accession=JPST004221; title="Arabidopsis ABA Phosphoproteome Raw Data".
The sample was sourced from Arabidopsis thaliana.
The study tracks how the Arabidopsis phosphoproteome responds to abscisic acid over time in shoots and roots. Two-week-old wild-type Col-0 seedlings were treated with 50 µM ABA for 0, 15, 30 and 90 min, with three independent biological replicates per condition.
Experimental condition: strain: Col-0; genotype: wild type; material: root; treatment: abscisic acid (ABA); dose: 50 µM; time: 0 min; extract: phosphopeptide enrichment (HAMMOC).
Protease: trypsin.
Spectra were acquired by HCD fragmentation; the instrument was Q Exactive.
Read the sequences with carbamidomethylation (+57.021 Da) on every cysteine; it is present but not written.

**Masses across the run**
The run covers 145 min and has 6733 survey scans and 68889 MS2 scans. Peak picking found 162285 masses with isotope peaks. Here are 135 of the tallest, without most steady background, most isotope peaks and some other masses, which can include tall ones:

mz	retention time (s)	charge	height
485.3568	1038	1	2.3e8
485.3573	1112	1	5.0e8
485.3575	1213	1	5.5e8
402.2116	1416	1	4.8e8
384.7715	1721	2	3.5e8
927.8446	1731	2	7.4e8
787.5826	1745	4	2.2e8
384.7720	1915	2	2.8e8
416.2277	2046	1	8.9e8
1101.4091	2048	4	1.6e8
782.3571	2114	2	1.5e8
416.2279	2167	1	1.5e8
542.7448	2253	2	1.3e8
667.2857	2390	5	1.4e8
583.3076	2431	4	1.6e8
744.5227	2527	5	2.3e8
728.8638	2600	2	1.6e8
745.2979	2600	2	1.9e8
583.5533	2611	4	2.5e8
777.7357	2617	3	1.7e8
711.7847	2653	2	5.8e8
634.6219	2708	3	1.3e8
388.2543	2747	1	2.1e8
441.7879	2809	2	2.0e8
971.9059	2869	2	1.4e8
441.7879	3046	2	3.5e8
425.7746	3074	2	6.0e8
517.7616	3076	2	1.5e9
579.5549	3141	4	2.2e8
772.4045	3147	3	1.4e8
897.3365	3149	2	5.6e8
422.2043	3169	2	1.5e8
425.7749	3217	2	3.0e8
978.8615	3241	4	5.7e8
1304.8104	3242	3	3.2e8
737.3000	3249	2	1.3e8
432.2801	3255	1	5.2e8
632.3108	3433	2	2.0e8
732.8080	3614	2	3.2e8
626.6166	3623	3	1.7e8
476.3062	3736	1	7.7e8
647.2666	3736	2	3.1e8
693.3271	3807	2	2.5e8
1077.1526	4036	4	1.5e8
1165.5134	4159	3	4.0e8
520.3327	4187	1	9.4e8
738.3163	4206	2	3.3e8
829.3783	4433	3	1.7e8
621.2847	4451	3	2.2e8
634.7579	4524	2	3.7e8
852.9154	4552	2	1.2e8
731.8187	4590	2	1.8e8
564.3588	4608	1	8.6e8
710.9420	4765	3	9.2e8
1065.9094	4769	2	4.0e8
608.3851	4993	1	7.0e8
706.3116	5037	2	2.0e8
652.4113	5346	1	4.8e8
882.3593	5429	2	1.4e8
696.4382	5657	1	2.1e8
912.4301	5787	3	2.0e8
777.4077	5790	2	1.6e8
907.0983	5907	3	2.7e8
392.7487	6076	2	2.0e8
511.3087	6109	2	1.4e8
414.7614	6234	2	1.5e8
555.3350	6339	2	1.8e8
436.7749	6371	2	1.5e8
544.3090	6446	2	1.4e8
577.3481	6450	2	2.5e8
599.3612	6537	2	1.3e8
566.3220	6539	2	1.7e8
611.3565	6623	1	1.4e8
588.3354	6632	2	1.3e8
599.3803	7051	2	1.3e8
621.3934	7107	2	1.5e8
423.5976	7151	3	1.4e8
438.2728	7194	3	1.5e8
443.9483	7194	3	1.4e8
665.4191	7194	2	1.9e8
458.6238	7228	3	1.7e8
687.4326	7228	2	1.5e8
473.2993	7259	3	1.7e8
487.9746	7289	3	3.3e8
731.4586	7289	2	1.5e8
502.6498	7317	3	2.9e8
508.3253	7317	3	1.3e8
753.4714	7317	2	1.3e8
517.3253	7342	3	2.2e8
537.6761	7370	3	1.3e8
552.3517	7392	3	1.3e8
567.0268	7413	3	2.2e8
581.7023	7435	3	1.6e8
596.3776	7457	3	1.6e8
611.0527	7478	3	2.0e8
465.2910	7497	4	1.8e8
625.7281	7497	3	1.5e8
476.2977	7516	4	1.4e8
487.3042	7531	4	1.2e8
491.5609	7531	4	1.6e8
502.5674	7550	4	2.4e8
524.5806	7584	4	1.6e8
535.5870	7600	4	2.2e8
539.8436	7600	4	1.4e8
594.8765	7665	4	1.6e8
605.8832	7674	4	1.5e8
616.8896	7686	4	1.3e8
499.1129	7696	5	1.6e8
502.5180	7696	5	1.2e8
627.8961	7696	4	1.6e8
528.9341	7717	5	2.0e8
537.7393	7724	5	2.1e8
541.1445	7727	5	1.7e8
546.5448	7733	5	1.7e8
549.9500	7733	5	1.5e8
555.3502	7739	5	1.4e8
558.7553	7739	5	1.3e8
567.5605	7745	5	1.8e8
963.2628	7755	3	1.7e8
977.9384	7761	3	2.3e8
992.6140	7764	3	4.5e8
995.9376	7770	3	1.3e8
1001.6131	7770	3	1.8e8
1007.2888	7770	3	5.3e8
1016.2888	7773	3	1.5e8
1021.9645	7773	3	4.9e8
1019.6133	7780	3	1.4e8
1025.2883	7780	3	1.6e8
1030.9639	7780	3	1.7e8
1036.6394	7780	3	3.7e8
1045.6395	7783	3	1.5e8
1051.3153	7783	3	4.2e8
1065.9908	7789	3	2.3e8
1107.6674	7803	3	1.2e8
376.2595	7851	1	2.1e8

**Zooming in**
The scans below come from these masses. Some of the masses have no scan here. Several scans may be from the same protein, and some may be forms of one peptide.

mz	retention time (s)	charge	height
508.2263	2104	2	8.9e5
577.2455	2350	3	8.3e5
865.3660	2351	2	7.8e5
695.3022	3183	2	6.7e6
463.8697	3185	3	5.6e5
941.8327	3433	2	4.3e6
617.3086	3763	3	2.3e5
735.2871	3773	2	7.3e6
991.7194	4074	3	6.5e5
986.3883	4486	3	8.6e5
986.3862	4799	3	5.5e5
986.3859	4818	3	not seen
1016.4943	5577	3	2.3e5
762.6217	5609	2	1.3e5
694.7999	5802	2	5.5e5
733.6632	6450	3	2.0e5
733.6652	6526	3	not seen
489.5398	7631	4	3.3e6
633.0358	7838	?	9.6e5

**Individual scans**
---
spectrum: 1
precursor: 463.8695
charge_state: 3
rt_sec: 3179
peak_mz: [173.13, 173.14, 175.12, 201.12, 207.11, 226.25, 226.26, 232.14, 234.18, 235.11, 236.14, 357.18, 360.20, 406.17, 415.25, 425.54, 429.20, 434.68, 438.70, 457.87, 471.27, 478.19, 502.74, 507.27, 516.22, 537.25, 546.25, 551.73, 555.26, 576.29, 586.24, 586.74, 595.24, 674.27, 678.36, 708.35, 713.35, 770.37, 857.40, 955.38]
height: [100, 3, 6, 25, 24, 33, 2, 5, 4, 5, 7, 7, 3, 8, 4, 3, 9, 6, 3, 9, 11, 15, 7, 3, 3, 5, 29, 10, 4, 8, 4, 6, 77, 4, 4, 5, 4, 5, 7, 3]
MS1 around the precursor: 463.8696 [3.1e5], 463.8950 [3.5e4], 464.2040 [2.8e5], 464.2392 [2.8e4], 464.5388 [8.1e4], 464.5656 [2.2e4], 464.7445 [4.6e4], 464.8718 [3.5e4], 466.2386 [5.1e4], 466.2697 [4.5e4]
Sequence: SLSFSGHS[Phospho]FQGR [0.99]
From: CBS domain-containing protein CBSCBSPB4 (CBSCBSPB4, Q0WLC7)
Labelled peaks: {"173.13": "a2", "175.12": "y1", "201.12": "b2", "207.11": "internal SF-CO", "232.14": "y2", "235.11": "internal SF", "357.18": "y6-H3PO4++", "360.20": "y3", "406.17": "y6++", "429.20": "y8-H3PO4++", "434.68": "y7++", "457.87": "precursor-H2O+++", "478.19": "y8++", "502.74": "y9-H3PO4++", "507.27": "y4", "546.25": "y10-H3PO4++", "551.73": "y9++", "576.29": "y5-H3PO4", "586.24": "y10-H2O++", "595.24": "y10++", "674.27": "y5", "713.35": "y6-H3PO4", "770.37": "y7-H3PO4", "857.40": "y8-H3PO4", "955.38": "y8"}

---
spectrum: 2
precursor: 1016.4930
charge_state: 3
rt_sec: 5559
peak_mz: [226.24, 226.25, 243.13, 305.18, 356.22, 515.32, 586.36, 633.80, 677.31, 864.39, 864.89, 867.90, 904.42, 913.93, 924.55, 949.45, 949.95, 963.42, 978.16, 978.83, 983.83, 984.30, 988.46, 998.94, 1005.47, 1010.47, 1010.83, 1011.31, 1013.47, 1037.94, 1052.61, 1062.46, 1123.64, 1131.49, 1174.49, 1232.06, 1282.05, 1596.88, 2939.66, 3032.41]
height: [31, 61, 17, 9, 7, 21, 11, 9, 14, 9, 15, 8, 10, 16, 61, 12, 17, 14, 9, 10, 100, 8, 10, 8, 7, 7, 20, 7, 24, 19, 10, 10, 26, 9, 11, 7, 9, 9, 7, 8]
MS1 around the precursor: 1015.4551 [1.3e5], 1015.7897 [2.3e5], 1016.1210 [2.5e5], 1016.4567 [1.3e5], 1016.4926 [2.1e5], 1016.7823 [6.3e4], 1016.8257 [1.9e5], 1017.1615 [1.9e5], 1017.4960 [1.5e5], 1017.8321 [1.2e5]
Sequence: VAS[Phospho]DTYREPHQSPYNVAQPLQAPIGTK [0.65] or VASDT[Phospho]YREPHQSPYNVAQPLQAPIGTK [0.20] or another sequence or form [0.15]
From: hypothetical protein (AT9943_LOCUS23038, A0A7G2FJQ5)
Labelled peaks (best match): {"305.18": "y3", "515.32": "y5", "586.36": "y6", "633.80": "b11-H3PO4++", "677.31": "b12-H3PO4++", "864.39": "b15-H3PO4++", "864.89": "b15-H3PO4++ iso1", "904.42": "b8-H3PO4", "913.93": "b16-H3PO4++", "924.55": "y9", "949.45": "b17-H3PO4++", "949.95": "b17-H3PO4++ iso1", "983.83": "precursor-H3PO4+++", "1010.83": "precursor-NH3+++", "1013.47": "b18-H3PO4++", "1052.61": "y10", "1062.46": "b18++", "1123.64": "y11", "1596.88": "y15"}

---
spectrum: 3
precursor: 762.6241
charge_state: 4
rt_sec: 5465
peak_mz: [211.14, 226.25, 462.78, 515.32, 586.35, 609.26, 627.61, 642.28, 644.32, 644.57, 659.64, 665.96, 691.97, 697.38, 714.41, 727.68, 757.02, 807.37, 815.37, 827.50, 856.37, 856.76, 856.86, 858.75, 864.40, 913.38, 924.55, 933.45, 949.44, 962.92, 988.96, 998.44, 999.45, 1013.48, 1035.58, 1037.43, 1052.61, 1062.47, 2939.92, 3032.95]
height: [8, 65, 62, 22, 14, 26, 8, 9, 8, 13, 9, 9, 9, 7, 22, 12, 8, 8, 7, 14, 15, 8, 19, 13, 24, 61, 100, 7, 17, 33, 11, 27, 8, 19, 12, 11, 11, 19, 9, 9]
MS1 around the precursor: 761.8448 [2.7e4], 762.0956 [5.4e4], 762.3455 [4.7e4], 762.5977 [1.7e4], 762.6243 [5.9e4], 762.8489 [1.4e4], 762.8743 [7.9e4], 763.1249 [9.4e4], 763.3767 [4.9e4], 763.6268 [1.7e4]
Sequence: VASDTYREPHQS[Phospho]PYNVAQPLQAPIGTK [0.75] or VAS[Phospho]DTYREPHQSPYNVAQPLQAPIGTK [0.10] or another sequence or form [0.15]
From: hypothetical protein (AT9943_LOCUS23038, A0A7G2FJQ5)
Labelled peaks (best match): {"211.14": "internal PL", "462.78": "y9++", "515.32": "y5", "586.35": "y6", "609.26": "b15+++", "642.28": "b16+++", "665.96": "b17+++", "697.38": "y7-NH3", "714.41": "y7", "807.37": "b14-H3PO4++", "827.50": "y8", "856.37": "b14++", "856.86": "b14++ iso1", "864.40": "b15-H3PO4++", "913.38": "b15++", "924.55": "y9", "949.44": "b17-H3PO4++", "962.92": "b16++", "998.44": "b17++", "1013.48": "b18-H3PO4++", "1035.58": "y10-NH3", "1052.61": "y10", "1062.47": "b18++"}

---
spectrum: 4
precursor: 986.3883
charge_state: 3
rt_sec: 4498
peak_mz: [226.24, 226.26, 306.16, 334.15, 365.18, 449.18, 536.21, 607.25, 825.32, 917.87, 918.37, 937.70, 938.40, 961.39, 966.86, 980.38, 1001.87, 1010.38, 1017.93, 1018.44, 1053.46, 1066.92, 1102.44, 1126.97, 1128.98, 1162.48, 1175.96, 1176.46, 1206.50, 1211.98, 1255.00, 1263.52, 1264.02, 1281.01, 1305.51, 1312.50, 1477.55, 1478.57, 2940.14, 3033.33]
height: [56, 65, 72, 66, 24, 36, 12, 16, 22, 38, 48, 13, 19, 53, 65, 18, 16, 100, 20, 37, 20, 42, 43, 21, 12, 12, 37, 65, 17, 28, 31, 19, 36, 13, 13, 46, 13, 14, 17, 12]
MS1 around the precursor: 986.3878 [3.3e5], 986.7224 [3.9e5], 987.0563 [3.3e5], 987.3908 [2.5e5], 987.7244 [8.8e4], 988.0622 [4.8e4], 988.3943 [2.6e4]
Sequence: FWDSAM[Oxidation]ALSPNEDGDETRS[Phospho]EEESMK [0.85] or FWDSAM[Oxidation]ALSPNEDGDET[Phospho]RSEEESMK [0.10] or FWDSAM[Oxidation]ALSPNEDGDETRSEEES[Phospho]MK [0.05]
From: CBS domain-containing protein CBSCBSPB4 (CBSCBSPB4, Q0WLC7)
Labelled peaks (best match): {"306.16": "a2", "334.15": "b2", "365.18": "y3", "449.18": "b3", "536.21": "b4", "607.25": "b5", "825.32": "b7", "917.87": "y16-H3PO4++", "918.37": "y16-H3PO4++ iso1", "938.40": "b8", "961.39": "y17-H3PO4++", "966.86": "y16++", "980.38": "precursor-H2O+++", "1001.87": "y17-NH3++", "1010.38": "y17++", "1017.93": "y18-H3PO4++", "1018.44": "y18-H3PO4++ iso1", "1053.46": "y19-H3PO4++", "1066.92": "y18++", "1102.44": "y19++", "1126.97": "y20-H3PO4++", "1162.48": "y21-H3PO4++", "1175.96": "y20++", "1176.46": "y9", "1255.00": "y22++", "1263.52": "y23-H3PO4++", "1264.02": "y23-H3PO4++ iso1", "1305.51": "y10", "1312.50": "y23++", "1477.55": "y12", "1478.57": "y12 iso1"}

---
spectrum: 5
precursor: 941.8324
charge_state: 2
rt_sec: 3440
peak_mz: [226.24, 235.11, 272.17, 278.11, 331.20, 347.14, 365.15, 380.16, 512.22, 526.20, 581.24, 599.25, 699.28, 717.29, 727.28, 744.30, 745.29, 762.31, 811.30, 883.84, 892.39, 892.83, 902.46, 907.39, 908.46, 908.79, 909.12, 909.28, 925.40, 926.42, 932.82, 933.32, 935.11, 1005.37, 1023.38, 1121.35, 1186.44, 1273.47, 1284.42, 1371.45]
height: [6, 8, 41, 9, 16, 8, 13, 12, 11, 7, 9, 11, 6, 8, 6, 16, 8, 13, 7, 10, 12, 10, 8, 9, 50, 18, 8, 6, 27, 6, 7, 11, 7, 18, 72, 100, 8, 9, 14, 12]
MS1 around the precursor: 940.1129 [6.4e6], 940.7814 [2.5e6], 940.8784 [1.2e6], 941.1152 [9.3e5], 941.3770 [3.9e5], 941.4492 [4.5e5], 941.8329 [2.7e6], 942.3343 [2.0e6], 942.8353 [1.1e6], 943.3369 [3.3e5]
Sequence: FSYNSYPDS[Phospho]TDSS[Phospho]PR [0.70] or FSYNSYPDST[Phospho]DSS[Phospho]PR [0.20]
From: hypothetical protein (AT9943_LOCUS23038, A0A7G2FJQ5)
Labelled peaks (best match): {"235.11": "b2", "272.17": "y2", "278.11": "internal YN", "347.14": "internal SYN-H2O", "365.15": "internal SYN", "380.16": "b3-H2O", "512.22": "b4", "526.20": "y4", "581.24": "b5-H2O", "599.25": "b5", "744.30": "b6-H2O", "745.29": "b6-NH3", "762.31": "b6", "811.30": "y7-H3PO4", "909.28": "y7", "932.82": "precursor-H2O++", "933.32": "precursor-NH3++", "1023.38": "y9-H3PO4", "1121.35": "y9", "1186.44": "y10-H3PO4", "1273.47": "y11-H3PO4", "1284.42": "y10", "1371.45": "y11"}

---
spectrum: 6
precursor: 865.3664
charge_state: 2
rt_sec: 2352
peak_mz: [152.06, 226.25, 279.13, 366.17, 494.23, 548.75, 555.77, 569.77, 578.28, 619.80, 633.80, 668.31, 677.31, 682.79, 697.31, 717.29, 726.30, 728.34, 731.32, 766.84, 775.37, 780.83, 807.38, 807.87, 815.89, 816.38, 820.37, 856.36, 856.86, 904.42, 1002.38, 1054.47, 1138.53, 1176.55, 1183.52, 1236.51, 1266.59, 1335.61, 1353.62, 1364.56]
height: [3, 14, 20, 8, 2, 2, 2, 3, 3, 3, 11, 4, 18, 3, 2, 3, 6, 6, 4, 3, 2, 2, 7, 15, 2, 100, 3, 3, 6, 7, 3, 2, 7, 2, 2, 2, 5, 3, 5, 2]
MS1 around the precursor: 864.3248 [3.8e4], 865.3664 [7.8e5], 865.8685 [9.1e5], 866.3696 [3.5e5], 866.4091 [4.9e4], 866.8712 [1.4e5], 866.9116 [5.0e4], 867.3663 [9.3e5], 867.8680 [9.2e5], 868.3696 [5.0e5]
Sequence: VAS[Phospho]DTYREPHQSPY [0.70] or VASDT[Phospho]YREPHQSPY [0.25]
From: hypothetical protein (AT9943_LOCUS23038, A0A7G2FJQ5)
Labelled peaks (best match): {"279.13": "y2", "366.17": "y3", "494.23": "y4", "569.77": "b10-H3PO4++", "633.80": "b11-H3PO4++", "677.31": "b12-H3PO4++", "682.79": "b11++", "717.29": "b12-H2O++", "726.30": "b12++", "728.34": "y6", "731.32": "y12-H3PO4++", "766.84": "y13-H3PO4++", "775.37": "b7-H3PO4", "816.38": "precursor-H3PO4++", "856.36": "precursor-H2O++", "856.86": "precursor-NH3++", "904.42": "b8-H3PO4", "1138.53": "b10-H3PO4", "1176.55": "y9", "1236.51": "b10", "1266.59": "b11-H3PO4", "1353.62": "b12-H3PO4", "1364.56": "b11"}

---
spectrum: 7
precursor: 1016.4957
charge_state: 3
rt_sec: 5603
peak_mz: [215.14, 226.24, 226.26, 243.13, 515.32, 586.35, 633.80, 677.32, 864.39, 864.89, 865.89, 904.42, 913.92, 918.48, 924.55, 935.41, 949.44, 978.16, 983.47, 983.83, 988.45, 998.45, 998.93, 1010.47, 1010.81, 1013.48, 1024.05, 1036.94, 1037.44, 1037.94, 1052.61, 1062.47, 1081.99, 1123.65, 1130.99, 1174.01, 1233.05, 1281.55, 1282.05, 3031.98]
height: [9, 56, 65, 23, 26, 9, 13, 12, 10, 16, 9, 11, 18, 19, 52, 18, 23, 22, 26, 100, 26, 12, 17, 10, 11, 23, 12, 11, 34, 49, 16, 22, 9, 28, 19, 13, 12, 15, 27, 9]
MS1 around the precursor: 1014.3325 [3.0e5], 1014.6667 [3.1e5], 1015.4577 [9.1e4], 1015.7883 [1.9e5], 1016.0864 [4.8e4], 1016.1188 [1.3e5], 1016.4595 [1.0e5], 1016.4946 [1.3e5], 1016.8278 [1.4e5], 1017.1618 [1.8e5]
Sequence: VAS[Phospho]DTYREPHQSPYNVAQPLQAPIGTK [0.65] or VASDT[Phospho]YREPHQSPYNVAQPLQAPIGTK [0.20] or another sequence or form [0.15]
From: hypothetical protein (AT9943_LOCUS23038, A0A7G2FJQ5)
Labelled peaks (best match): {"515.32": "y5", "586.35": "y6", "633.80": "b11-H3PO4++", "677.32": "b12-H3PO4++", "864.39": "b15-H3PO4++", "864.89": "b15-H3PO4++ iso1", "904.42": "b8-H3PO4", "913.92": "b16-H3PO4++", "924.55": "y9", "949.44": "b17-H3PO4++", "983.47": "y26+++", "983.83": "precursor-H3PO4+++", "998.45": "b17++", "1010.81": "precursor-NH3+++", "1013.48": "b18-H3PO4++", "1052.61": "y10", "1062.47": "b18++", "1123.65": "y11"}

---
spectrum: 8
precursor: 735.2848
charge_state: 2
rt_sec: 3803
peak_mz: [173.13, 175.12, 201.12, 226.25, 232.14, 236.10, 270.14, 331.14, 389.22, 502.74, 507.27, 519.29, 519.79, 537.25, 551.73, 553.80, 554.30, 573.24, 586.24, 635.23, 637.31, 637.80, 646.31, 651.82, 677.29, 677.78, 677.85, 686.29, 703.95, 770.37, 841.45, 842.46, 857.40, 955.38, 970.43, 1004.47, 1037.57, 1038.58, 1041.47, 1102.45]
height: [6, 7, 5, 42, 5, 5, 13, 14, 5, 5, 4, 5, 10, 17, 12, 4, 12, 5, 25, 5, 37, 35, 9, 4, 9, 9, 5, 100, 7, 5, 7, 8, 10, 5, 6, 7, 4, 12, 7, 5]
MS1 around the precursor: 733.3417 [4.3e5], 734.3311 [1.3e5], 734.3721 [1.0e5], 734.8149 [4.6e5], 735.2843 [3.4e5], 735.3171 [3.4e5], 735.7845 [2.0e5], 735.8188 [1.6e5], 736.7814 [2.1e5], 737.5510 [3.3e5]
Compared with scan 1, this peptide measures about 79.97 Da heavier. Shared peaks include scan 1's b2, y1, y2, y4, y8 and y9++. Moved by the same mass, divided by the ion's charge: that scan's y10++ to 635.23.
Sequence: SLS[Phospho]FSGHS[Phospho]FQGR [0.85] or SLS[Phospho]FS[Phospho]GHSFQGR [0.15]
From: CBS domain-containing protein CBSCBSPB4 (CBSCBSPB4, Q0WLC7)
Labelled peaks (best match): {"173.13": "a2", "175.12": "y1", "201.12": "b2", "232.14": "y2", "270.14": "b3-H3PO4", "502.74": "y9-H3PO4++", "507.27": "y4", "551.73": "y9++", "586.24": "y10-H3PO4++", "635.23": "y10++", "686.29": "precursor-H3PO4++", "770.37": "y7-H3PO4", "857.40": "y8-H3PO4", "955.38": "y8", "1004.47": "y9-H3PO4", "1102.45": "y9"}

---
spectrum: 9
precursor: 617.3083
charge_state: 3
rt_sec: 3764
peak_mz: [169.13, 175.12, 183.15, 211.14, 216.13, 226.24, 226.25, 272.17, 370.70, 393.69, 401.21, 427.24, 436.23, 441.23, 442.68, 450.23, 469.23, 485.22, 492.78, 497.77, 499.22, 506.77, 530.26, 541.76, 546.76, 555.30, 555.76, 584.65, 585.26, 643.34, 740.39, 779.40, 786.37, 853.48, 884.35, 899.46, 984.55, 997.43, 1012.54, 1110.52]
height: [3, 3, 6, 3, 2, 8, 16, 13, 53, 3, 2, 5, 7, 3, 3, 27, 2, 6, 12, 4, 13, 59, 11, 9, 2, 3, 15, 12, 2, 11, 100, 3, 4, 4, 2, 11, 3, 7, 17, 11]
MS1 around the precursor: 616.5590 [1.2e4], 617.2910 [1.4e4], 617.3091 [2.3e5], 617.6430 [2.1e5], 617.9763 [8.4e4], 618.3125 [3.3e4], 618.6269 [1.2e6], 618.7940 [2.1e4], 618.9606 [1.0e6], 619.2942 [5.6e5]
Sequence: SKS[Phospho]RSEELLPLEEPR [0.55] or SKSRS[Phospho]EELLPLEEPR [0.40] or S[Phospho]KSRSEELLPLEEPR [0.05]
From: Remorin family protein (At1g13920, A0A1P8AQT9)
Labelled peaks (best match): {"175.12": "y1", "183.15": "internal LP-CO", "211.14": "internal LP", "216.13": "b2", "272.17": "y2", "370.70": "y6++", "393.69": "b7-H3PO4++", "401.21": "y3", "427.24": "y7++", "442.68": "b7++", "450.23": "b8-H3PO4++", "469.23": "internal PLEE", "499.22": "b8++", "506.77": "b9-H3PO4++", "530.26": "y4", "546.76": "b9-H2O++", "555.30": "b10-H3PO4++", "555.76": "b9++", "584.65": "precursor-H3PO4+++", "643.34": "y5", "740.39": "y6", "786.37": "b7-H3PO4", "853.48": "y7", "884.35": "b7", "899.46": "b8-H3PO4", "997.43": "b8", "1012.54": "b9-H3PO4", "1110.52": "b9"}

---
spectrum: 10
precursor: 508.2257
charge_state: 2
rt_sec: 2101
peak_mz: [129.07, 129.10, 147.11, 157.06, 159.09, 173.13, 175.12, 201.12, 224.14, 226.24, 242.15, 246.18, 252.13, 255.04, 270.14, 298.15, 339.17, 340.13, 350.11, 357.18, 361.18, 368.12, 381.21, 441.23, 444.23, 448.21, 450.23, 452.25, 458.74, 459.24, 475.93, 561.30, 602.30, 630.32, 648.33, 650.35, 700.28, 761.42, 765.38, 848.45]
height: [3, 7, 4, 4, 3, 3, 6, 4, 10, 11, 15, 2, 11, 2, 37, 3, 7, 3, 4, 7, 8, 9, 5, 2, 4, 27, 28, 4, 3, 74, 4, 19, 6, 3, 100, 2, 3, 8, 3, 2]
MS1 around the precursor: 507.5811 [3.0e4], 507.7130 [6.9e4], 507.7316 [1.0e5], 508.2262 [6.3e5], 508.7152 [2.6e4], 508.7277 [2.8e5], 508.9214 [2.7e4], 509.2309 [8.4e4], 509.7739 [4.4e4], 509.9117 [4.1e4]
Sequence: S[Phospho]SISLSGER [0.95]
From: CBS domain-containing protein CBSCBSPB4 (CBSCBSPB4, Q0WLC7)
Labelled peaks: {"157.06": "b2-H3PO4", "173.13": "internal SI-CO", "175.12": "y1", "201.12": "internal SI", "255.04": "b2", "270.14": "b3-H3PO4", "340.13": "a3", "350.11": "b3-H2O", "357.18": "b4-H3PO4", "361.18": "y3", "368.12": "b3", "381.21": "y7++", "448.21": "y4", "459.24": "precursor-H3PO4++", "561.30": "y5", "630.32": "y6-H2O", "648.33": "y6", "761.42": "y7", "848.45": "y8"}

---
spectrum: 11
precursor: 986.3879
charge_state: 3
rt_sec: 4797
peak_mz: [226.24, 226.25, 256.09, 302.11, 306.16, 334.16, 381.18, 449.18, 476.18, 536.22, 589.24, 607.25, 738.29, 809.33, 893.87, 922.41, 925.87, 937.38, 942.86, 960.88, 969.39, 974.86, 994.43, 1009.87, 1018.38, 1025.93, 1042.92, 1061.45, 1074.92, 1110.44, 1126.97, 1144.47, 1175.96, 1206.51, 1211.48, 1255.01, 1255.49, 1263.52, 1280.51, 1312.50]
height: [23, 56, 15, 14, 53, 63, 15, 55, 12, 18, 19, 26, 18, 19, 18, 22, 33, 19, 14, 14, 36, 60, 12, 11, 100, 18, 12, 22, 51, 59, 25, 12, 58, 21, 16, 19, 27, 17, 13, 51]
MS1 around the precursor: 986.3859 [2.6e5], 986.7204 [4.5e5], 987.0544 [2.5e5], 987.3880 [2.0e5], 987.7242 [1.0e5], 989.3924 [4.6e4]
Same precursor as scan 4, but 5 min later. A modification may sit on another residue here, which would move the fragments between the two sites. Recurring here: scan 4's b2, b3, b4, b5, y20++ and y23++.
Sequence: FWDSAMALSPNEDGDETRS[Phospho]EEESM[Oxidation]K [0.60] or FWDSAMALSPNEDGDET[Phospho]RSEEESM[Oxidation]K [0.20] or FWDSAMALSPNEDGDETRSEEES[Phospho]M[Oxidation]K [0.05]
From: CBS domain-containing protein CBSCBSPB4 (CBSCBSPB4, Q0WLC7)
Labelled peaks (best match): {"302.11": "internal WD", "306.16": "a2", "334.16": "b2", "381.18": "y3", "449.18": "b3", "536.22": "b4", "589.24": "b5-H2O", "607.25": "b5", "738.29": "b6", "809.33": "b7", "922.41": "b8", "925.87": "y16-H3PO4++", "942.86": "y16-CH4SO++", "969.39": "y17-H3PO4++", "974.86": "y16++", "1009.87": "y17-NH3++", "1018.38": "y17++", "1025.93": "y18-H3PO4++", "1042.92": "y18-CH4SO++", "1061.45": "y19-H3PO4++", "1074.92": "y18++", "1110.44": "y19++", "1126.97": "y20-H3PO4++", "1175.96": "y20++", "1211.48": "y21++", "1263.52": "y23-H3PO4++", "1280.51": "y23-CH4SO++", "1312.50": "y23++"}

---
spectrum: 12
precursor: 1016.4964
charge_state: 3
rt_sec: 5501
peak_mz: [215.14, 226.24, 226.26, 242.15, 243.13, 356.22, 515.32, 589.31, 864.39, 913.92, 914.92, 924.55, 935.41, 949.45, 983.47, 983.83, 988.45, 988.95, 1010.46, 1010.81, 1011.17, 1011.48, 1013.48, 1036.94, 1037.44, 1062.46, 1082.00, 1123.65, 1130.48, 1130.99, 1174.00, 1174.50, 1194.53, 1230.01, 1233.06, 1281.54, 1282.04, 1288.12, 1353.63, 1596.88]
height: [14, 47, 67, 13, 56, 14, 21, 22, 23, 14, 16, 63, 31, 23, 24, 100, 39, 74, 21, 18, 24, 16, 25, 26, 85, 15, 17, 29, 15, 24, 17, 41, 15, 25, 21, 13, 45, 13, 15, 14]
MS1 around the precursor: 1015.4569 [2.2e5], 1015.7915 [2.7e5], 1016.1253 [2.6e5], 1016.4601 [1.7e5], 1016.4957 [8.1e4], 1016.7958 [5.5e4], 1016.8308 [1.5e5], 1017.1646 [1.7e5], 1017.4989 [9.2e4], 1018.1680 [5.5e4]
Sequence: VASDTYREPHQS[Phospho]PYNVAQPLQAPIGTK [0.45] or VAS[Phospho]DTYREPHQSPYNVAQPLQAPIGTK [0.10] or another sequence or form [0.45]
From: hypothetical protein (AT9943_LOCUS23038, A0A7G2FJQ5), if the peptide is right
Labelled peaks (best match): {"515.32": "y5", "864.39": "b15-H3PO4++", "913.92": "b16-H3PO4++", "924.55": "y9", "949.45": "b17-H3PO4++", "983.47": "y26+++", "983.83": "precursor-H3PO4+++", "1010.81": "precursor-NH3+++", "1013.48": "b18-H3PO4++", "1062.46": "b18++", "1123.65": "y11", "1353.63": "b12-H3PO4", "1596.88": "y15"}

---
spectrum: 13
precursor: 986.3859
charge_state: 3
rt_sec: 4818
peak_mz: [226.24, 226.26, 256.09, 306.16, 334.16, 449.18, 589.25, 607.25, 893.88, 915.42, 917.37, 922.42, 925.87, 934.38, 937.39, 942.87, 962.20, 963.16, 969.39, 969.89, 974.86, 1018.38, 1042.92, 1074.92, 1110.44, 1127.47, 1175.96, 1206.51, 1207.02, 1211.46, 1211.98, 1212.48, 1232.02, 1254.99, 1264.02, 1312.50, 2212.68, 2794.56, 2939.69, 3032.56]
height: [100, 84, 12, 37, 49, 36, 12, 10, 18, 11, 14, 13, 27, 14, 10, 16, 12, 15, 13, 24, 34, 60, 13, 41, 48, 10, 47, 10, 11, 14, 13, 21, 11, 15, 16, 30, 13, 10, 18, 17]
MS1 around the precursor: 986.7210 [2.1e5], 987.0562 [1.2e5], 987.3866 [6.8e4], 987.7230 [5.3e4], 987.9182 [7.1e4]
Same precursor as scan 4, but 5 min later. A modification may sit on another residue here, which would move the fragments between the two sites. Shared peaks include scan 4's b2, b3, b5, y20++, y22++ and y23++.
Sequence: FWDSAMALSPNEDGDETRSEEES[Phospho]M[Oxidation]K [0.65] or FWDSAMALSPNEDGDETRS[Phospho]EEESM[Oxidation]K [0.20] or FWDSAMALSPNEDGDET[Phospho]RSEEESM[Oxidation]K [0.05]
From: CBS domain-containing protein CBSCBSPB4 (CBSCBSPB4, Q0WLC7)
Labelled peaks (best match): {"306.16": "a2", "334.16": "b2", "449.18": "b3", "589.25": "b5-H2O", "607.25": "b5", "922.42": "b8", "925.87": "y16-H3PO4++", "969.39": "y17-H3PO4++", "969.89": "y17-H3PO4++ iso1", "974.86": "y16++", "1018.38": "y17++", "1042.92": "y18-CH4SO++", "1074.92": "y18++", "1110.44": "y19++", "1175.96": "y20++", "1211.46": "y21++", "1254.99": "y22++", "1312.50": "y23++"}

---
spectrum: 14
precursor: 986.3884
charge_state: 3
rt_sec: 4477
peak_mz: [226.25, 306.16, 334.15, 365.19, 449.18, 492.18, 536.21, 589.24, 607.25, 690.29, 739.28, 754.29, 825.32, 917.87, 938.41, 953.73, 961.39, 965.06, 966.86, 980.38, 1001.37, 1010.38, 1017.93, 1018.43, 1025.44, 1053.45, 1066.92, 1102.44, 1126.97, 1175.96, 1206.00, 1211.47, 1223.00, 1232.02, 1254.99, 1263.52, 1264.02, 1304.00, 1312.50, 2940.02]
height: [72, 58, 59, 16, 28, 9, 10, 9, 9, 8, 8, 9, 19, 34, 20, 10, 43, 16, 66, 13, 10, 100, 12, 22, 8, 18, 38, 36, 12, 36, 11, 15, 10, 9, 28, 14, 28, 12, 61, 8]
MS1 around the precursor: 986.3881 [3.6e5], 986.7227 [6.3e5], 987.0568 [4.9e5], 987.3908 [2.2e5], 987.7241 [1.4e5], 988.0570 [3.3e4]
Same precursor as scan 4 and at about the same time. Recurring here: that scan's y3, y16++, y17++, y18++, y19++, y20++, y22++ and y23++.
Sequence: FWDSAM[Oxidation]ALSPNEDGDETRS[Phospho]EEESMK [0.60] or FWDSAM[Oxidation]ALSPNEDGDET[Phospho]RSEEESMK [0.25] or another sequence or form [0.15]
From: CBS domain-containing protein CBSCBSPB4 (CBSCBSPB4, Q0WLC7)
Labelled peaks (best match): {"306.16": "a2", "334.15": "b2", "365.19": "y3", "449.18": "b3", "536.21": "b4", "589.24": "b5-H2O", "607.25": "b5", "690.29": "y12-H3PO4++", "739.28": "y12++", "754.29": "b6", "825.32": "b7", "917.87": "y16-H3PO4++", "938.41": "b8", "953.73": "precursor-H3PO4+++", "961.39": "y17-H3PO4++", "965.06": "precursor-CH4SO+++", "966.86": "y16++", "980.38": "precursor-H2O+++", "1001.37": "y17-H2O++", "1010.38": "y17++", "1017.93": "y18-H3PO4++", "1018.43": "y18-H3PO4++ iso1", "1025.44": "b9", "1053.45": "y19-H3PO4++", "1066.92": "y18++", "1102.44": "y19++", "1126.97": "y20-H3PO4++", "1175.96": "y20++", "1206.00": "y22-H3PO4++", "1211.47": "y21++", "1223.00": "y22-CH4SO++", "1254.99": "y22++", "1263.52": "y23-H3PO4++", "1264.02": "y23-H3PO4++ iso1", "1304.00": "y23-NH3++", "1312.50": "y23++"}

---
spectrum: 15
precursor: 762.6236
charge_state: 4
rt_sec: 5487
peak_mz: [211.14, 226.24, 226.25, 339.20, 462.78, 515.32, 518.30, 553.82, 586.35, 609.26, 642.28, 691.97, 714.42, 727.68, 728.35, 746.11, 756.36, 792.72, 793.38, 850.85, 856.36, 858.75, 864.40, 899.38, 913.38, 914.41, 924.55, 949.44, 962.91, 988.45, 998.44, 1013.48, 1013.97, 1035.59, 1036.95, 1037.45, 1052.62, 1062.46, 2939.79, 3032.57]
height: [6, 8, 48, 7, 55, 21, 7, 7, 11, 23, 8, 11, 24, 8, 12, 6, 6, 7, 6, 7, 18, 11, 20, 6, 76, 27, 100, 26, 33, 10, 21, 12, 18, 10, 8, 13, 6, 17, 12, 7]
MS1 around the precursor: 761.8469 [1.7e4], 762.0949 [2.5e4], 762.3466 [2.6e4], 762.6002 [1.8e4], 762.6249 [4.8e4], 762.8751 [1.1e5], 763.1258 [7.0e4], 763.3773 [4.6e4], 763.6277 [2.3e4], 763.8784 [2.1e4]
Sequence: VASDTYREPHQS[Phospho]PYNVAQPLQAPIGTK [0.85] or another sequence or form [0.15]
From: hypothetical protein (AT9943_LOCUS23038, A0A7G2FJQ5)
Labelled peaks: {"211.14": "internal PL", "339.20": "internal QPL", "462.78": "y9++", "515.32": "y5", "518.30": "y10-NH3++", "553.82": "y11-NH3++", "586.35": "y6", "609.26": "b15+++", "642.28": "b16+++", "714.42": "y7", "793.38": "b7", "856.36": "b14++", "858.75": "y22+++", "864.40": "b15-H3PO4++", "913.38": "b15++", "924.55": "y9", "949.44": "b17-H3PO4++", "962.91": "b16++", "998.44": "b17++", "1013.48": "b18-H3PO4++", "1035.59": "y10-NH3", "1052.62": "y10", "1062.46": "b18++"}

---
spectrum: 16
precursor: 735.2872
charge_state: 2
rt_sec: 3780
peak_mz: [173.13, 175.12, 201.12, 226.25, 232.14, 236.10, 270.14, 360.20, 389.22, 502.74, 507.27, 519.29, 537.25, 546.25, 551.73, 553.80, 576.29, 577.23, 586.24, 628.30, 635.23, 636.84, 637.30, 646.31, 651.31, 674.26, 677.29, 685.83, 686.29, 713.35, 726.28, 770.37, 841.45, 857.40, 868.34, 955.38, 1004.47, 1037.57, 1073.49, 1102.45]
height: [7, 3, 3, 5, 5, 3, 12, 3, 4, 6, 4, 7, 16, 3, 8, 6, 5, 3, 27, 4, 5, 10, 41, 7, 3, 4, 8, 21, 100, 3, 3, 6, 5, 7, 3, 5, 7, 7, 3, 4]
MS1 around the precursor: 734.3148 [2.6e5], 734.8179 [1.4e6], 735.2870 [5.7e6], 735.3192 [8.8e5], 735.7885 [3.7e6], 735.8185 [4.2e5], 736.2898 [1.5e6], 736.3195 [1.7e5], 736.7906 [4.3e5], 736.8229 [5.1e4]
Same precursor as scan 8 and at about the same time. Shared peaks include scan 8's b2, y1, y2, y4, y8, y9, y9++ and y10++.
Sequence: SLS[Phospho]FSGHS[Phospho]FQGR [0.99]
From: CBS domain-containing protein CBSCBSPB4 (CBSCBSPB4, Q0WLC7)
Labelled peaks: {"173.13": "a2", "175.12": "y1", "201.12": "b2", "232.14": "y2", "270.14": "b3-H3PO4", "360.20": "y3", "502.74": "y9-H3PO4++", "507.27": "y4", "551.73": "y9++", "576.29": "y5-H3PO4", "586.24": "y10-H3PO4++", "635.23": "y10++", "674.26": "y5", "686.29": "precursor-H3PO4++", "713.35": "y6-H3PO4", "726.28": "precursor-H2O++", "770.37": "y7-H3PO4", "857.40": "y8-H3PO4", "868.34": "y7", "955.38": "y8", "1004.47": "y9-H3PO4", "1102.45": "y9"}

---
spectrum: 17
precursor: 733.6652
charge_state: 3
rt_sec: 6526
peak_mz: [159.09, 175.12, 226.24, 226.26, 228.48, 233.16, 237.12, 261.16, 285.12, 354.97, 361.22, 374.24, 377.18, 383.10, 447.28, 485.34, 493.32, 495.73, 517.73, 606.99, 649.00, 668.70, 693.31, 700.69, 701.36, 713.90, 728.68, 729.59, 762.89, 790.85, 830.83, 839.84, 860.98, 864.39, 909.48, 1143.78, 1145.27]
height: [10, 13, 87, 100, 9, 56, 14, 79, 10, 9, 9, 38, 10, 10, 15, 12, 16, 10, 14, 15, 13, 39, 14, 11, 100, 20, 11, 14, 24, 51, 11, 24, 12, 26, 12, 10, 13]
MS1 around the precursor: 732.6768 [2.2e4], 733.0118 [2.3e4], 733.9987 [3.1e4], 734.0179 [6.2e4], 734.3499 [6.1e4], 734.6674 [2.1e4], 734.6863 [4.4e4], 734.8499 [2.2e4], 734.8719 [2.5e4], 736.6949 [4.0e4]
Sequence: LFLFPASSGFGSQS[Phospho]STQSDR [0.55] or LFLFPASSGFGS[Phospho]QSSTQSDR [0.25] or LFLFPASSGFGSQSS[Phospho]TQSDR [0.05] or another sequence or form [0.15]
From: hypothetical protein (AT9943_LOCUS23038, A0A7G2FJQ5)
Labelled peaks (best match): {"175.12": "y1", "233.16": "a2", "261.16": "b2", "374.24": "b3", "377.18": "y3", "383.10": "internal SQS[Phospho]", "517.73": "y10-H3PO4++", "693.31": "y6", "790.85": "y16-H3PO4++", "830.83": "y16-H2O++", "839.84": "y16++", "864.39": "y17-H3PO4++"}

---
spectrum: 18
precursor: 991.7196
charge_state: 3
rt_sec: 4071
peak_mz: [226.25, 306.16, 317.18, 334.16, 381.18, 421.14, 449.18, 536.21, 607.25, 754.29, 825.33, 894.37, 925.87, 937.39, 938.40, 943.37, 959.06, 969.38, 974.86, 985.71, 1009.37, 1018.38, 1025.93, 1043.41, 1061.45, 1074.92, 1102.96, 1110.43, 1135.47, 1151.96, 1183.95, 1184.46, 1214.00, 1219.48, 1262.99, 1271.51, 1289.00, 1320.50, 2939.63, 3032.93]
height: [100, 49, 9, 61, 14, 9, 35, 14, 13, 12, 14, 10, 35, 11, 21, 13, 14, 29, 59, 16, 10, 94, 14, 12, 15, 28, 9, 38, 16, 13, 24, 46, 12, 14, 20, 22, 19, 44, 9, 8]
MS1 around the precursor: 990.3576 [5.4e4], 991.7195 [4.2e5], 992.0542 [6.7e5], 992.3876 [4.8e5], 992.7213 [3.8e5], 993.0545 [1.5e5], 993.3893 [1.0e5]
Against scan 4, this peptide measures about 15.99 Da heavier. The peaks in common include scan 4's b2, b3, b4, b5, b7 and b8. Moved by the same mass, divided by the ion's charge: scan 4's y3 to 381.18, y16++ to 974.86, y17++ to 1018.38, y18++ to 1074.92, y19++ to 1110.43.
Sequence: FWDSAM[Oxidation]ALSPNEDGDETRS[Phospho]EEESM[Oxidation]K [0.60] or FWDSAM[Oxidation]ALSPNEDGDET[Phospho]RSEEESM[Oxidation]K [0.25] or another sequence or form [0.15]
From: CBS domain-containing protein CBSCBSPB4 (CBSCBSPB4, Q0WLC7)
Labelled peaks (best match): {"306.16": "a2", "317.18": "y3-CH4SO", "334.16": "b2", "381.18": "y3", "421.14": "internal DSAM[Oxidation]", "449.18": "b3", "536.21": "b4", "607.25": "b5", "754.29": "b6", "825.33": "b7", "925.87": "y16-H3PO4++", "938.40": "b8", "959.06": "precursor-H3PO4+++", "969.38": "y17-H3PO4++", "974.86": "y16++", "985.71": "precursor-H2O+++", "1009.37": "y17-H2O++", "1018.38": "y17++", "1025.93": "y18-H3PO4++", "1061.45": "y19-H3PO4++", "1074.92": "y18++", "1110.43": "y19++", "1183.95": "y20++", "1184.46": "y20++ iso1", "1214.00": "y22-H3PO4++", "1219.48": "y21++", "1262.99": "y22++", "1271.51": "y23-H3PO4++", "1320.50": "y23++"}

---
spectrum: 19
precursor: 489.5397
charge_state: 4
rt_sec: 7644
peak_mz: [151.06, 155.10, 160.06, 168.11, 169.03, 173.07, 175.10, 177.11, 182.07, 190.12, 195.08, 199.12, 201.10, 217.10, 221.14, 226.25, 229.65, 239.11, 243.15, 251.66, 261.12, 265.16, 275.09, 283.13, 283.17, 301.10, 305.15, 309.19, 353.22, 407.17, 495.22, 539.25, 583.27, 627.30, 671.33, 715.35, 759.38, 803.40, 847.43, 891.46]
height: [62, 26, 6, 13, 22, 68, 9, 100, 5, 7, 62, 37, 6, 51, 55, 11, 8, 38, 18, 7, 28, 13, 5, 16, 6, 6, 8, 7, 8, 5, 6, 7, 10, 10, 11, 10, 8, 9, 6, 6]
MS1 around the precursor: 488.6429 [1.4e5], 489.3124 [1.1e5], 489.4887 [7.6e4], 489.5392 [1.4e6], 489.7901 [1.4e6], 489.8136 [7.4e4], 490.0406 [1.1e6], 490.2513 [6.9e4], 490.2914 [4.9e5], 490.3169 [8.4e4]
Sequence: none found

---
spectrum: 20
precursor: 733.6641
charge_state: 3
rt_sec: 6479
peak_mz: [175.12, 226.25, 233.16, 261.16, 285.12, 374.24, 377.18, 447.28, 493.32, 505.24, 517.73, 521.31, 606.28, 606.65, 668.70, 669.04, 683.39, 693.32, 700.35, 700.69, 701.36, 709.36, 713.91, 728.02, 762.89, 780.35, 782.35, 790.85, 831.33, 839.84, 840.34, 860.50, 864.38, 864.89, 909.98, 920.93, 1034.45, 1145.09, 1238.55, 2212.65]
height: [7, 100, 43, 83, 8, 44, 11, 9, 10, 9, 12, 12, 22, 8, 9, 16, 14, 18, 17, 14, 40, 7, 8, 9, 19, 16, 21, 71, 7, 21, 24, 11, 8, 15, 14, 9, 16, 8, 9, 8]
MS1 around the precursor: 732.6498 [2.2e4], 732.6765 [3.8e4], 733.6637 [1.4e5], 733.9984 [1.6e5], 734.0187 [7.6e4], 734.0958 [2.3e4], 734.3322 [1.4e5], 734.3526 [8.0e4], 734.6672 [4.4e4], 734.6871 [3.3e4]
Sequence: LFLFPASSGFGS[Phospho]QSSTQSDR [0.98]
From: hypothetical protein (AT9943_LOCUS23038, A0A7G2FJQ5)
Labelled peaks: {"175.12": "y1", "233.16": "a2", "261.16": "b2", "374.24": "b3", "377.18": "y3", "493.32": "a4", "505.24": "y4", "517.73": "y10-H3PO4++", "521.31": "b4", "606.28": "y5", "693.32": "y6", "780.35": "y7", "790.85": "y16-H3PO4++", "831.33": "y16-NH3++", "839.84": "y16++", "840.34": "y16++ iso1", "864.38": "y17-H3PO4++", "864.89": "y17-H3PO4++ iso1", "920.93": "y18-H3PO4++", "1034.45": "y10-H3PO4", "1238.55": "y12-H3PO4"}

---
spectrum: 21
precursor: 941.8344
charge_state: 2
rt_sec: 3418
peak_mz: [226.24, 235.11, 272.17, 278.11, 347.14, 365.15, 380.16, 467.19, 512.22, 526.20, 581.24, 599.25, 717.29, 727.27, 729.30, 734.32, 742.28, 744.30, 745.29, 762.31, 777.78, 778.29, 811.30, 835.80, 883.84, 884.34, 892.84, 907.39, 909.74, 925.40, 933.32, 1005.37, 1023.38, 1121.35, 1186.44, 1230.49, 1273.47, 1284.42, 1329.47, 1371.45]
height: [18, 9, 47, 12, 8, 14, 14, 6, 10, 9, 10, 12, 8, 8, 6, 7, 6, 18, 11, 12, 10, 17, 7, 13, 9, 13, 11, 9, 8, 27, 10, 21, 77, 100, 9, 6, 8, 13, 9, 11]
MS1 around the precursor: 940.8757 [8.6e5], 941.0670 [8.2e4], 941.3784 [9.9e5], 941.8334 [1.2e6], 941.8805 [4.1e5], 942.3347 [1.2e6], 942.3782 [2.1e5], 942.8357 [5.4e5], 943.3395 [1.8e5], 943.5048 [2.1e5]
Sequence: FSYNSYPDS[Phospho]TDSS[Phospho]PR [0.90] or FSYNSYPDST[Phospho]DSS[Phospho]PR [0.05]
From: hypothetical protein (AT9943_LOCUS23038, A0A7G2FJQ5)
Labelled peaks (best match): {"235.11": "b2", "272.17": "y2", "278.11": "internal YN", "347.14": "internal SYN-H2O", "365.15": "internal SYN", "380.16": "b3-H2O", "512.22": "b4", "526.20": "y4", "581.24": "b5-H2O", "599.25": "b5", "734.32": "a6", "742.28": "y6", "744.30": "b6-H2O", "745.29": "b6-NH3", "762.31": "b6", "811.30": "y7-H3PO4", "892.84": "precursor-H3PO4++", "933.32": "precursor-NH3++", "1023.38": "y9-H3PO4", "1121.35": "y9", "1186.44": "y10-H3PO4", "1273.47": "y11-H3PO4", "1284.42": "y10", "1371.45": "y11"}

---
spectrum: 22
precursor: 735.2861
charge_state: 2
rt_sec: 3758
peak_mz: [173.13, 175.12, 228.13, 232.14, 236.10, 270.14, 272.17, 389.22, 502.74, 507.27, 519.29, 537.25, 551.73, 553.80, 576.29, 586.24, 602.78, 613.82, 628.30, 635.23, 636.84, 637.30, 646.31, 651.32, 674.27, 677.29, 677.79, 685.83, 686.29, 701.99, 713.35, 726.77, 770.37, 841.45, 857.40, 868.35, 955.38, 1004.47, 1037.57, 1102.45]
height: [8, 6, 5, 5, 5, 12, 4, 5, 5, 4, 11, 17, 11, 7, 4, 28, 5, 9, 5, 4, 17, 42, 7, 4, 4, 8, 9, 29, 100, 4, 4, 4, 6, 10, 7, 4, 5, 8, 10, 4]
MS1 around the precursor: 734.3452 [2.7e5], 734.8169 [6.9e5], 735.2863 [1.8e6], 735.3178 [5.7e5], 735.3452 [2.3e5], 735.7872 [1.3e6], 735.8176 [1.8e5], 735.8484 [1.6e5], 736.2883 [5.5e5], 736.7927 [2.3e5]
Same precursor as scan 16 and at about the same time. Recurring here: that scan's y2, y4, y5, y7, y8, y9, y9++ and y10++.
Sequence: SLS[Phospho]FSGHS[Phospho]FQGR [0.99]
From: CBS domain-containing protein CBSCBSPB4 (CBSCBSPB4, Q0WLC7)
Labelled peaks: {"173.13": "a2", "175.12": "y1", "232.14": "y2", "270.14": "b3-H3PO4", "502.74": "y9-H3PO4++", "507.27": "y4", "551.73": "y9++", "576.29": "y5-H3PO4", "586.24": "y10-H3PO4++", "635.23": "y10++", "674.27": "y5", "686.29": "precursor-H3PO4++", "713.35": "y6-H3PO4", "726.77": "precursor-NH3++", "770.37": "y7-H3PO4", "857.40": "y8-H3PO4", "868.35": "y7", "955.38": "y8", "1004.47": "y9-H3PO4", "1102.45": "y9"}

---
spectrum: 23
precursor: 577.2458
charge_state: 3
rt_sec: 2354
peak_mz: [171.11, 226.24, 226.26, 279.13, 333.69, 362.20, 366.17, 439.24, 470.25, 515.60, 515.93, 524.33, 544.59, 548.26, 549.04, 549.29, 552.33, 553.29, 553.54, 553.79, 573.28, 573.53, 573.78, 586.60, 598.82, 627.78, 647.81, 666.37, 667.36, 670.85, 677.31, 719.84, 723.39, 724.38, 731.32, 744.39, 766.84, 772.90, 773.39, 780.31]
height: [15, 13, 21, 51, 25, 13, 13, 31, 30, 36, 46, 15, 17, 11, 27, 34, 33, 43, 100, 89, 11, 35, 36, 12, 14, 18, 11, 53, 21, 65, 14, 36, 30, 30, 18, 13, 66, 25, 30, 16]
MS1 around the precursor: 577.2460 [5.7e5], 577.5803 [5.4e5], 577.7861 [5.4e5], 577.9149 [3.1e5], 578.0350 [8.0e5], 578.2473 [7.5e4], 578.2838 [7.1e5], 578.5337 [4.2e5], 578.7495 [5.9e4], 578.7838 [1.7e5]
Sequence: VASDTYREPHQS[Phospho]PY [0.35] or VAS[Phospho]DTYREPHQSPY [0.15] or VASDT[Phospho]YREPHQSPY [0.05] or another sequence or form [0.45]
From: hypothetical protein (AT9943_LOCUS23038, A0A7G2FJQ5), if the peptide is right
Labelled peaks (best match): {"171.11": "b2", "279.13": "y2", "544.59": "precursor-H3PO4+++", "677.31": "b12-H3PO4++", "731.32": "y12-H3PO4++", "766.84": "y13-H3PO4++", "780.31": "y12++"}

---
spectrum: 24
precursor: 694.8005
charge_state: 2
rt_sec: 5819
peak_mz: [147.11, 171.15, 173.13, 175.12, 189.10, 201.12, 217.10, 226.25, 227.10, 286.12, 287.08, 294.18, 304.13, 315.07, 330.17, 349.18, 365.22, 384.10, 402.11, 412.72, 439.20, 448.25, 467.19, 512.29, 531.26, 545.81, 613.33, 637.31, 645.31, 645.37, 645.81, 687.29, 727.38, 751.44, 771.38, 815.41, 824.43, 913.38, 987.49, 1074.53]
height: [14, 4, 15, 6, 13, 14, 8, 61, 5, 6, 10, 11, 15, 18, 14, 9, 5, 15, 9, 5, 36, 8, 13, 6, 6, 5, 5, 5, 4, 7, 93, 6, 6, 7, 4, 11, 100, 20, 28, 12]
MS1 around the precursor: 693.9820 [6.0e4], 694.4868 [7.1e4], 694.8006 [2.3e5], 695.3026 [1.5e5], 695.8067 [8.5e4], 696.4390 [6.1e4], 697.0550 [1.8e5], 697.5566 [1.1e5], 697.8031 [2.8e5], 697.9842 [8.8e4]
Sequence: S[Phospho]FSYPNTFAFK [0.99]
From: CBS domain-containing protein CBSCBSPB4 (CBSCBSPB4, Q0WLC7)
Labelled peaks: {"147.11": "y1", "217.10": "b2-H3PO4", "287.08": "a2", "294.18": "y2", "304.13": "b3-H3PO4", "315.07": "b2", "365.22": "y3", "384.10": "b3-H2O", "402.11": "b3", "412.72": "y7++", "467.19": "b4-H3PO4", "512.29": "y4", "531.26": "internal PNTFA", "613.33": "y5", "645.81": "precursor-H3PO4++", "727.38": "y6", "824.43": "y7", "987.49": "y8", "1074.53": "y9"}

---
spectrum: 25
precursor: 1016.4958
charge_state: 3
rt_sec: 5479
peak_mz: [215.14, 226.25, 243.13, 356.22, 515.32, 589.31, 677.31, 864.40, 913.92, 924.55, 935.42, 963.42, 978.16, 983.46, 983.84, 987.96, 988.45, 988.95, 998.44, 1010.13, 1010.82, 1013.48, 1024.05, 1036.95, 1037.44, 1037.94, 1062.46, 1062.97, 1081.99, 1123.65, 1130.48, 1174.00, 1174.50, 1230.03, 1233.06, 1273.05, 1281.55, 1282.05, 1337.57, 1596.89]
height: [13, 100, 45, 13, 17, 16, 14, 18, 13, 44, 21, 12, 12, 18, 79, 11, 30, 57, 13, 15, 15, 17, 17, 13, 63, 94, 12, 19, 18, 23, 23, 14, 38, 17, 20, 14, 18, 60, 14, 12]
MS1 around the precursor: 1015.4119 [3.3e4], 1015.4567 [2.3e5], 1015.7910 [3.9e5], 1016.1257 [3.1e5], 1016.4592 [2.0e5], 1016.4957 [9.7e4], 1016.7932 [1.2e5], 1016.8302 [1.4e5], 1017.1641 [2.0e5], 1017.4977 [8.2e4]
Sequence: VASDTYREPHQS[Phospho]PYNVAQPLQAPIGTK [0.45] or VAS[Phospho]DTYREPHQSPYNVAQPLQAPIGTK [0.10] or another sequence or form [0.45]
From: hypothetical protein (AT9943_LOCUS23038, A0A7G2FJQ5), if the peptide is right
Labelled peaks (best match): {"515.32": "y5", "677.31": "b12-H3PO4++", "864.40": "b15-H3PO4++", "913.92": "b16-H3PO4++", "924.55": "y9", "983.84": "precursor-H3PO4+++", "998.44": "b17++", "1010.82": "precursor-NH3+++", "1013.48": "b18-H3PO4++", "1062.46": "b18++", "1062.97": "b18++ iso1", "1123.65": "y11", "1596.89": "y15"}

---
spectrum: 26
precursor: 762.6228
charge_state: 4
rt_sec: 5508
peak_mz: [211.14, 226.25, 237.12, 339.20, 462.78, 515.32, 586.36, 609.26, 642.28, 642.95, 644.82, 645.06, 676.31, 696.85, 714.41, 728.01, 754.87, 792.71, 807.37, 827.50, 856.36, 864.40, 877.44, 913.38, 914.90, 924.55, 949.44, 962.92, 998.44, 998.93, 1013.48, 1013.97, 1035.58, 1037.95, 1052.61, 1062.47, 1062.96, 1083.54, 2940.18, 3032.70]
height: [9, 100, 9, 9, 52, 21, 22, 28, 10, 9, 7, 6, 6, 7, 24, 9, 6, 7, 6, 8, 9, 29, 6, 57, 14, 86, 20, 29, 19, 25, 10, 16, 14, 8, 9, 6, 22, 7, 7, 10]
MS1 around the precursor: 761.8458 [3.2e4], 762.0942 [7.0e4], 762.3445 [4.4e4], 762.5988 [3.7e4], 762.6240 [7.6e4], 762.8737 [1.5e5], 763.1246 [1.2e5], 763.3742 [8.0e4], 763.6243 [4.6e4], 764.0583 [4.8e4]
Same precursor as scan 15 and at about the same time. Recurring here: scan 15's b17++, b18++, y5, y6, y7, y9, y9++ and y10.
Sequence: VASDTYREPHQS[Phospho]PYNVAQPLQAPIGTK [0.75] or VAS[Phospho]DTYREPHQSPYNVAQPLQAPIGTK [0.10] or another sequence or form [0.15]
From: hypothetical protein (AT9943_LOCUS23038, A0A7G2FJQ5)
Labelled peaks (best match): {"211.14": "internal PL", "339.20": "internal QPL", "462.78": "y9++", "515.32": "y5", "586.36": "y6", "609.26": "b15+++", "642.28": "b16+++", "714.41": "y7", "807.37": "b14-H3PO4++", "827.50": "y8", "856.36": "b14++", "864.40": "b15-H3PO4++", "913.38": "b15++", "924.55": "y9", "949.44": "b17-H3PO4++", "962.92": "b16++", "998.44": "b17++", "998.93": "b17++ iso1", "1013.48": "b18-H3PO4++", "1013.97": "b18-H3PO4++ iso1", "1035.58": "y10-NH3", "1052.61": "y10", "1062.47": "b18++"}

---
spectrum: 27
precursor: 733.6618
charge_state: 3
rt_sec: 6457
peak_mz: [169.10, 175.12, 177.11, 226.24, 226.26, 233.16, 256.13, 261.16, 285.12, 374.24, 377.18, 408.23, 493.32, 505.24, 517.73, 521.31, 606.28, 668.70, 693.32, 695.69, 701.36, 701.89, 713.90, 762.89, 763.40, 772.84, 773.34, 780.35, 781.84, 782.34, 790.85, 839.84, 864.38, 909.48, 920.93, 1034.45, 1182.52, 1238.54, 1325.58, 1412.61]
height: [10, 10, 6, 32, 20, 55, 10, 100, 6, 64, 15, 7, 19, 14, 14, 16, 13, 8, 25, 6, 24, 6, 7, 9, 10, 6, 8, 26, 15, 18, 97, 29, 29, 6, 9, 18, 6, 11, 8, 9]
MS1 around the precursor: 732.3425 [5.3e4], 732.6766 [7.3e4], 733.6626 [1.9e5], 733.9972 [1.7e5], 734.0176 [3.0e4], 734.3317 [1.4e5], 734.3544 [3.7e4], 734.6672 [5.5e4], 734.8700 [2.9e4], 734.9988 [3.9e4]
The same precursor as scan 20 and at about the same time. The peaks in common include that scan's b4, y1, y3, y4, y5, y6, y7 and y16++.
Sequence: LFLFPASSGFGS[Phospho]QSSTQSDR [0.98]
From: hypothetical protein (AT9943_LOCUS23038, A0A7G2FJQ5)
Labelled peaks: {"169.10": "internal PA", "175.12": "y1", "233.16": "a2", "256.13": "internal PAS", "261.16": "b2", "374.24": "b3", "377.18": "y3", "408.23": "internal FLF", "493.32": "a4", "505.24": "y4", "517.73": "y10-H3PO4++", "521.31": "b4", "606.28": "y5", "693.32": "y6", "780.35": "y7", "790.85": "y16-H3PO4++", "839.84": "y16++", "864.38": "y17-H3PO4++", "920.93": "y18-H3PO4++", "1034.45": "y10-H3PO4", "1238.54": "y12-H3PO4", "1325.58": "y13-H3PO4", "1412.61": "y14-H3PO4"}

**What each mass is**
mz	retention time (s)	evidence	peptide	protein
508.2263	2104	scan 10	S[Phospho]SISLSGER	CBSCBSPB4
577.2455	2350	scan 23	VASDTYREPHQS[Phospho]PY (only a guess)	hypothetical protein (A0A7G2FJQ5), if the peptide is right
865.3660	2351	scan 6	VAS[Phospho]DTYREPHQSPY (site uncertain)	hypothetical protein (A0A7G2FJQ5)
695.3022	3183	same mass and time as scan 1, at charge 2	SLSFSGHS[Phospho]FQGR	CBSCBSPB4
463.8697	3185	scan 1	SLSFSGHS[Phospho]FQGR	CBSCBSPB4
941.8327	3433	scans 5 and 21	FSYNSYPDS[Phospho]TDSS[Phospho]PR (site uncertain)	hypothetical protein (A0A7G2FJQ5)
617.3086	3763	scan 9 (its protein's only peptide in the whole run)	SKS[Phospho]RSEELLPLEEPR (site uncertain)	Remorin family protein (A0A1P8AQT9) (rests on one peptide)
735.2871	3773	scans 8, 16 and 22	SLS[Phospho]FSGHS[Phospho]FQGR	CBSCBSPB4
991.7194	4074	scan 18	FWDSAM[Oxidation]ALSPNEDGDETRS[Phospho]EEESM[Oxidation]K (site uncertain)	CBSCBSPB4
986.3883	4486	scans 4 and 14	FWDSAM[Oxidation]ALSPNEDGDETRS[Phospho]EEESMK (site uncertain)	CBSCBSPB4
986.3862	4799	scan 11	FWDSAMALSPNEDGDETRS[Phospho]EEESM[Oxidation]K (site uncertain)	CBSCBSPB4
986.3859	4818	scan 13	FWDSAMALSPNEDGDETRSEEES[Phospho]M[Oxidation]K (site uncertain)	CBSCBSPB4
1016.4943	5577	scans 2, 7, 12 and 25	VAS[Phospho]DTYREPHQSPYNVAQPLQAPIGTK (site uncertain)	hypothetical protein (A0A7G2FJQ5)
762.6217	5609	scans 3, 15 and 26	VASDTYREPHQS[Phospho]PYNVAQPLQAPIGTK	hypothetical protein (A0A7G2FJQ5)
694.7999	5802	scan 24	S[Phospho]FSYPNTFAFK	CBSCBSPB4
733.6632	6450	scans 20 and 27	LFLFPASSGFGS[Phospho]QSSTQSDR	hypothetical protein (A0A7G2FJQ5)
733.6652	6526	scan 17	LFLFPASSGFGSQS[Phospho]STQSDR (site uncertain)	hypothetical protein (A0A7G2FJQ5)
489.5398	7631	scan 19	not assigned	-
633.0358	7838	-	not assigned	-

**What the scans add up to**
- Scans 1, 4, 8, 10, 11, 13, 14, 16, 18, 22 and 24: 4 peptides of CBS domain-containing protein CBSCBSPB4 (CBSCBSPB4, Q0WLC7). These scans cover residues 11-22, 49-57, 373-397 and 407-417 of its 548 residues.
- Scans 2, 3, 5, 6, 7, 15, 17, 20, 21, 26 and 27: 4 peptides of hypothetical protein (AT9943_LOCUS23038, A0A7G2FJQ5). These scans cover residues 4-18, 148-167 and 390-416 of its 518 residues. Scans 12, 23 and 25 may belong here too.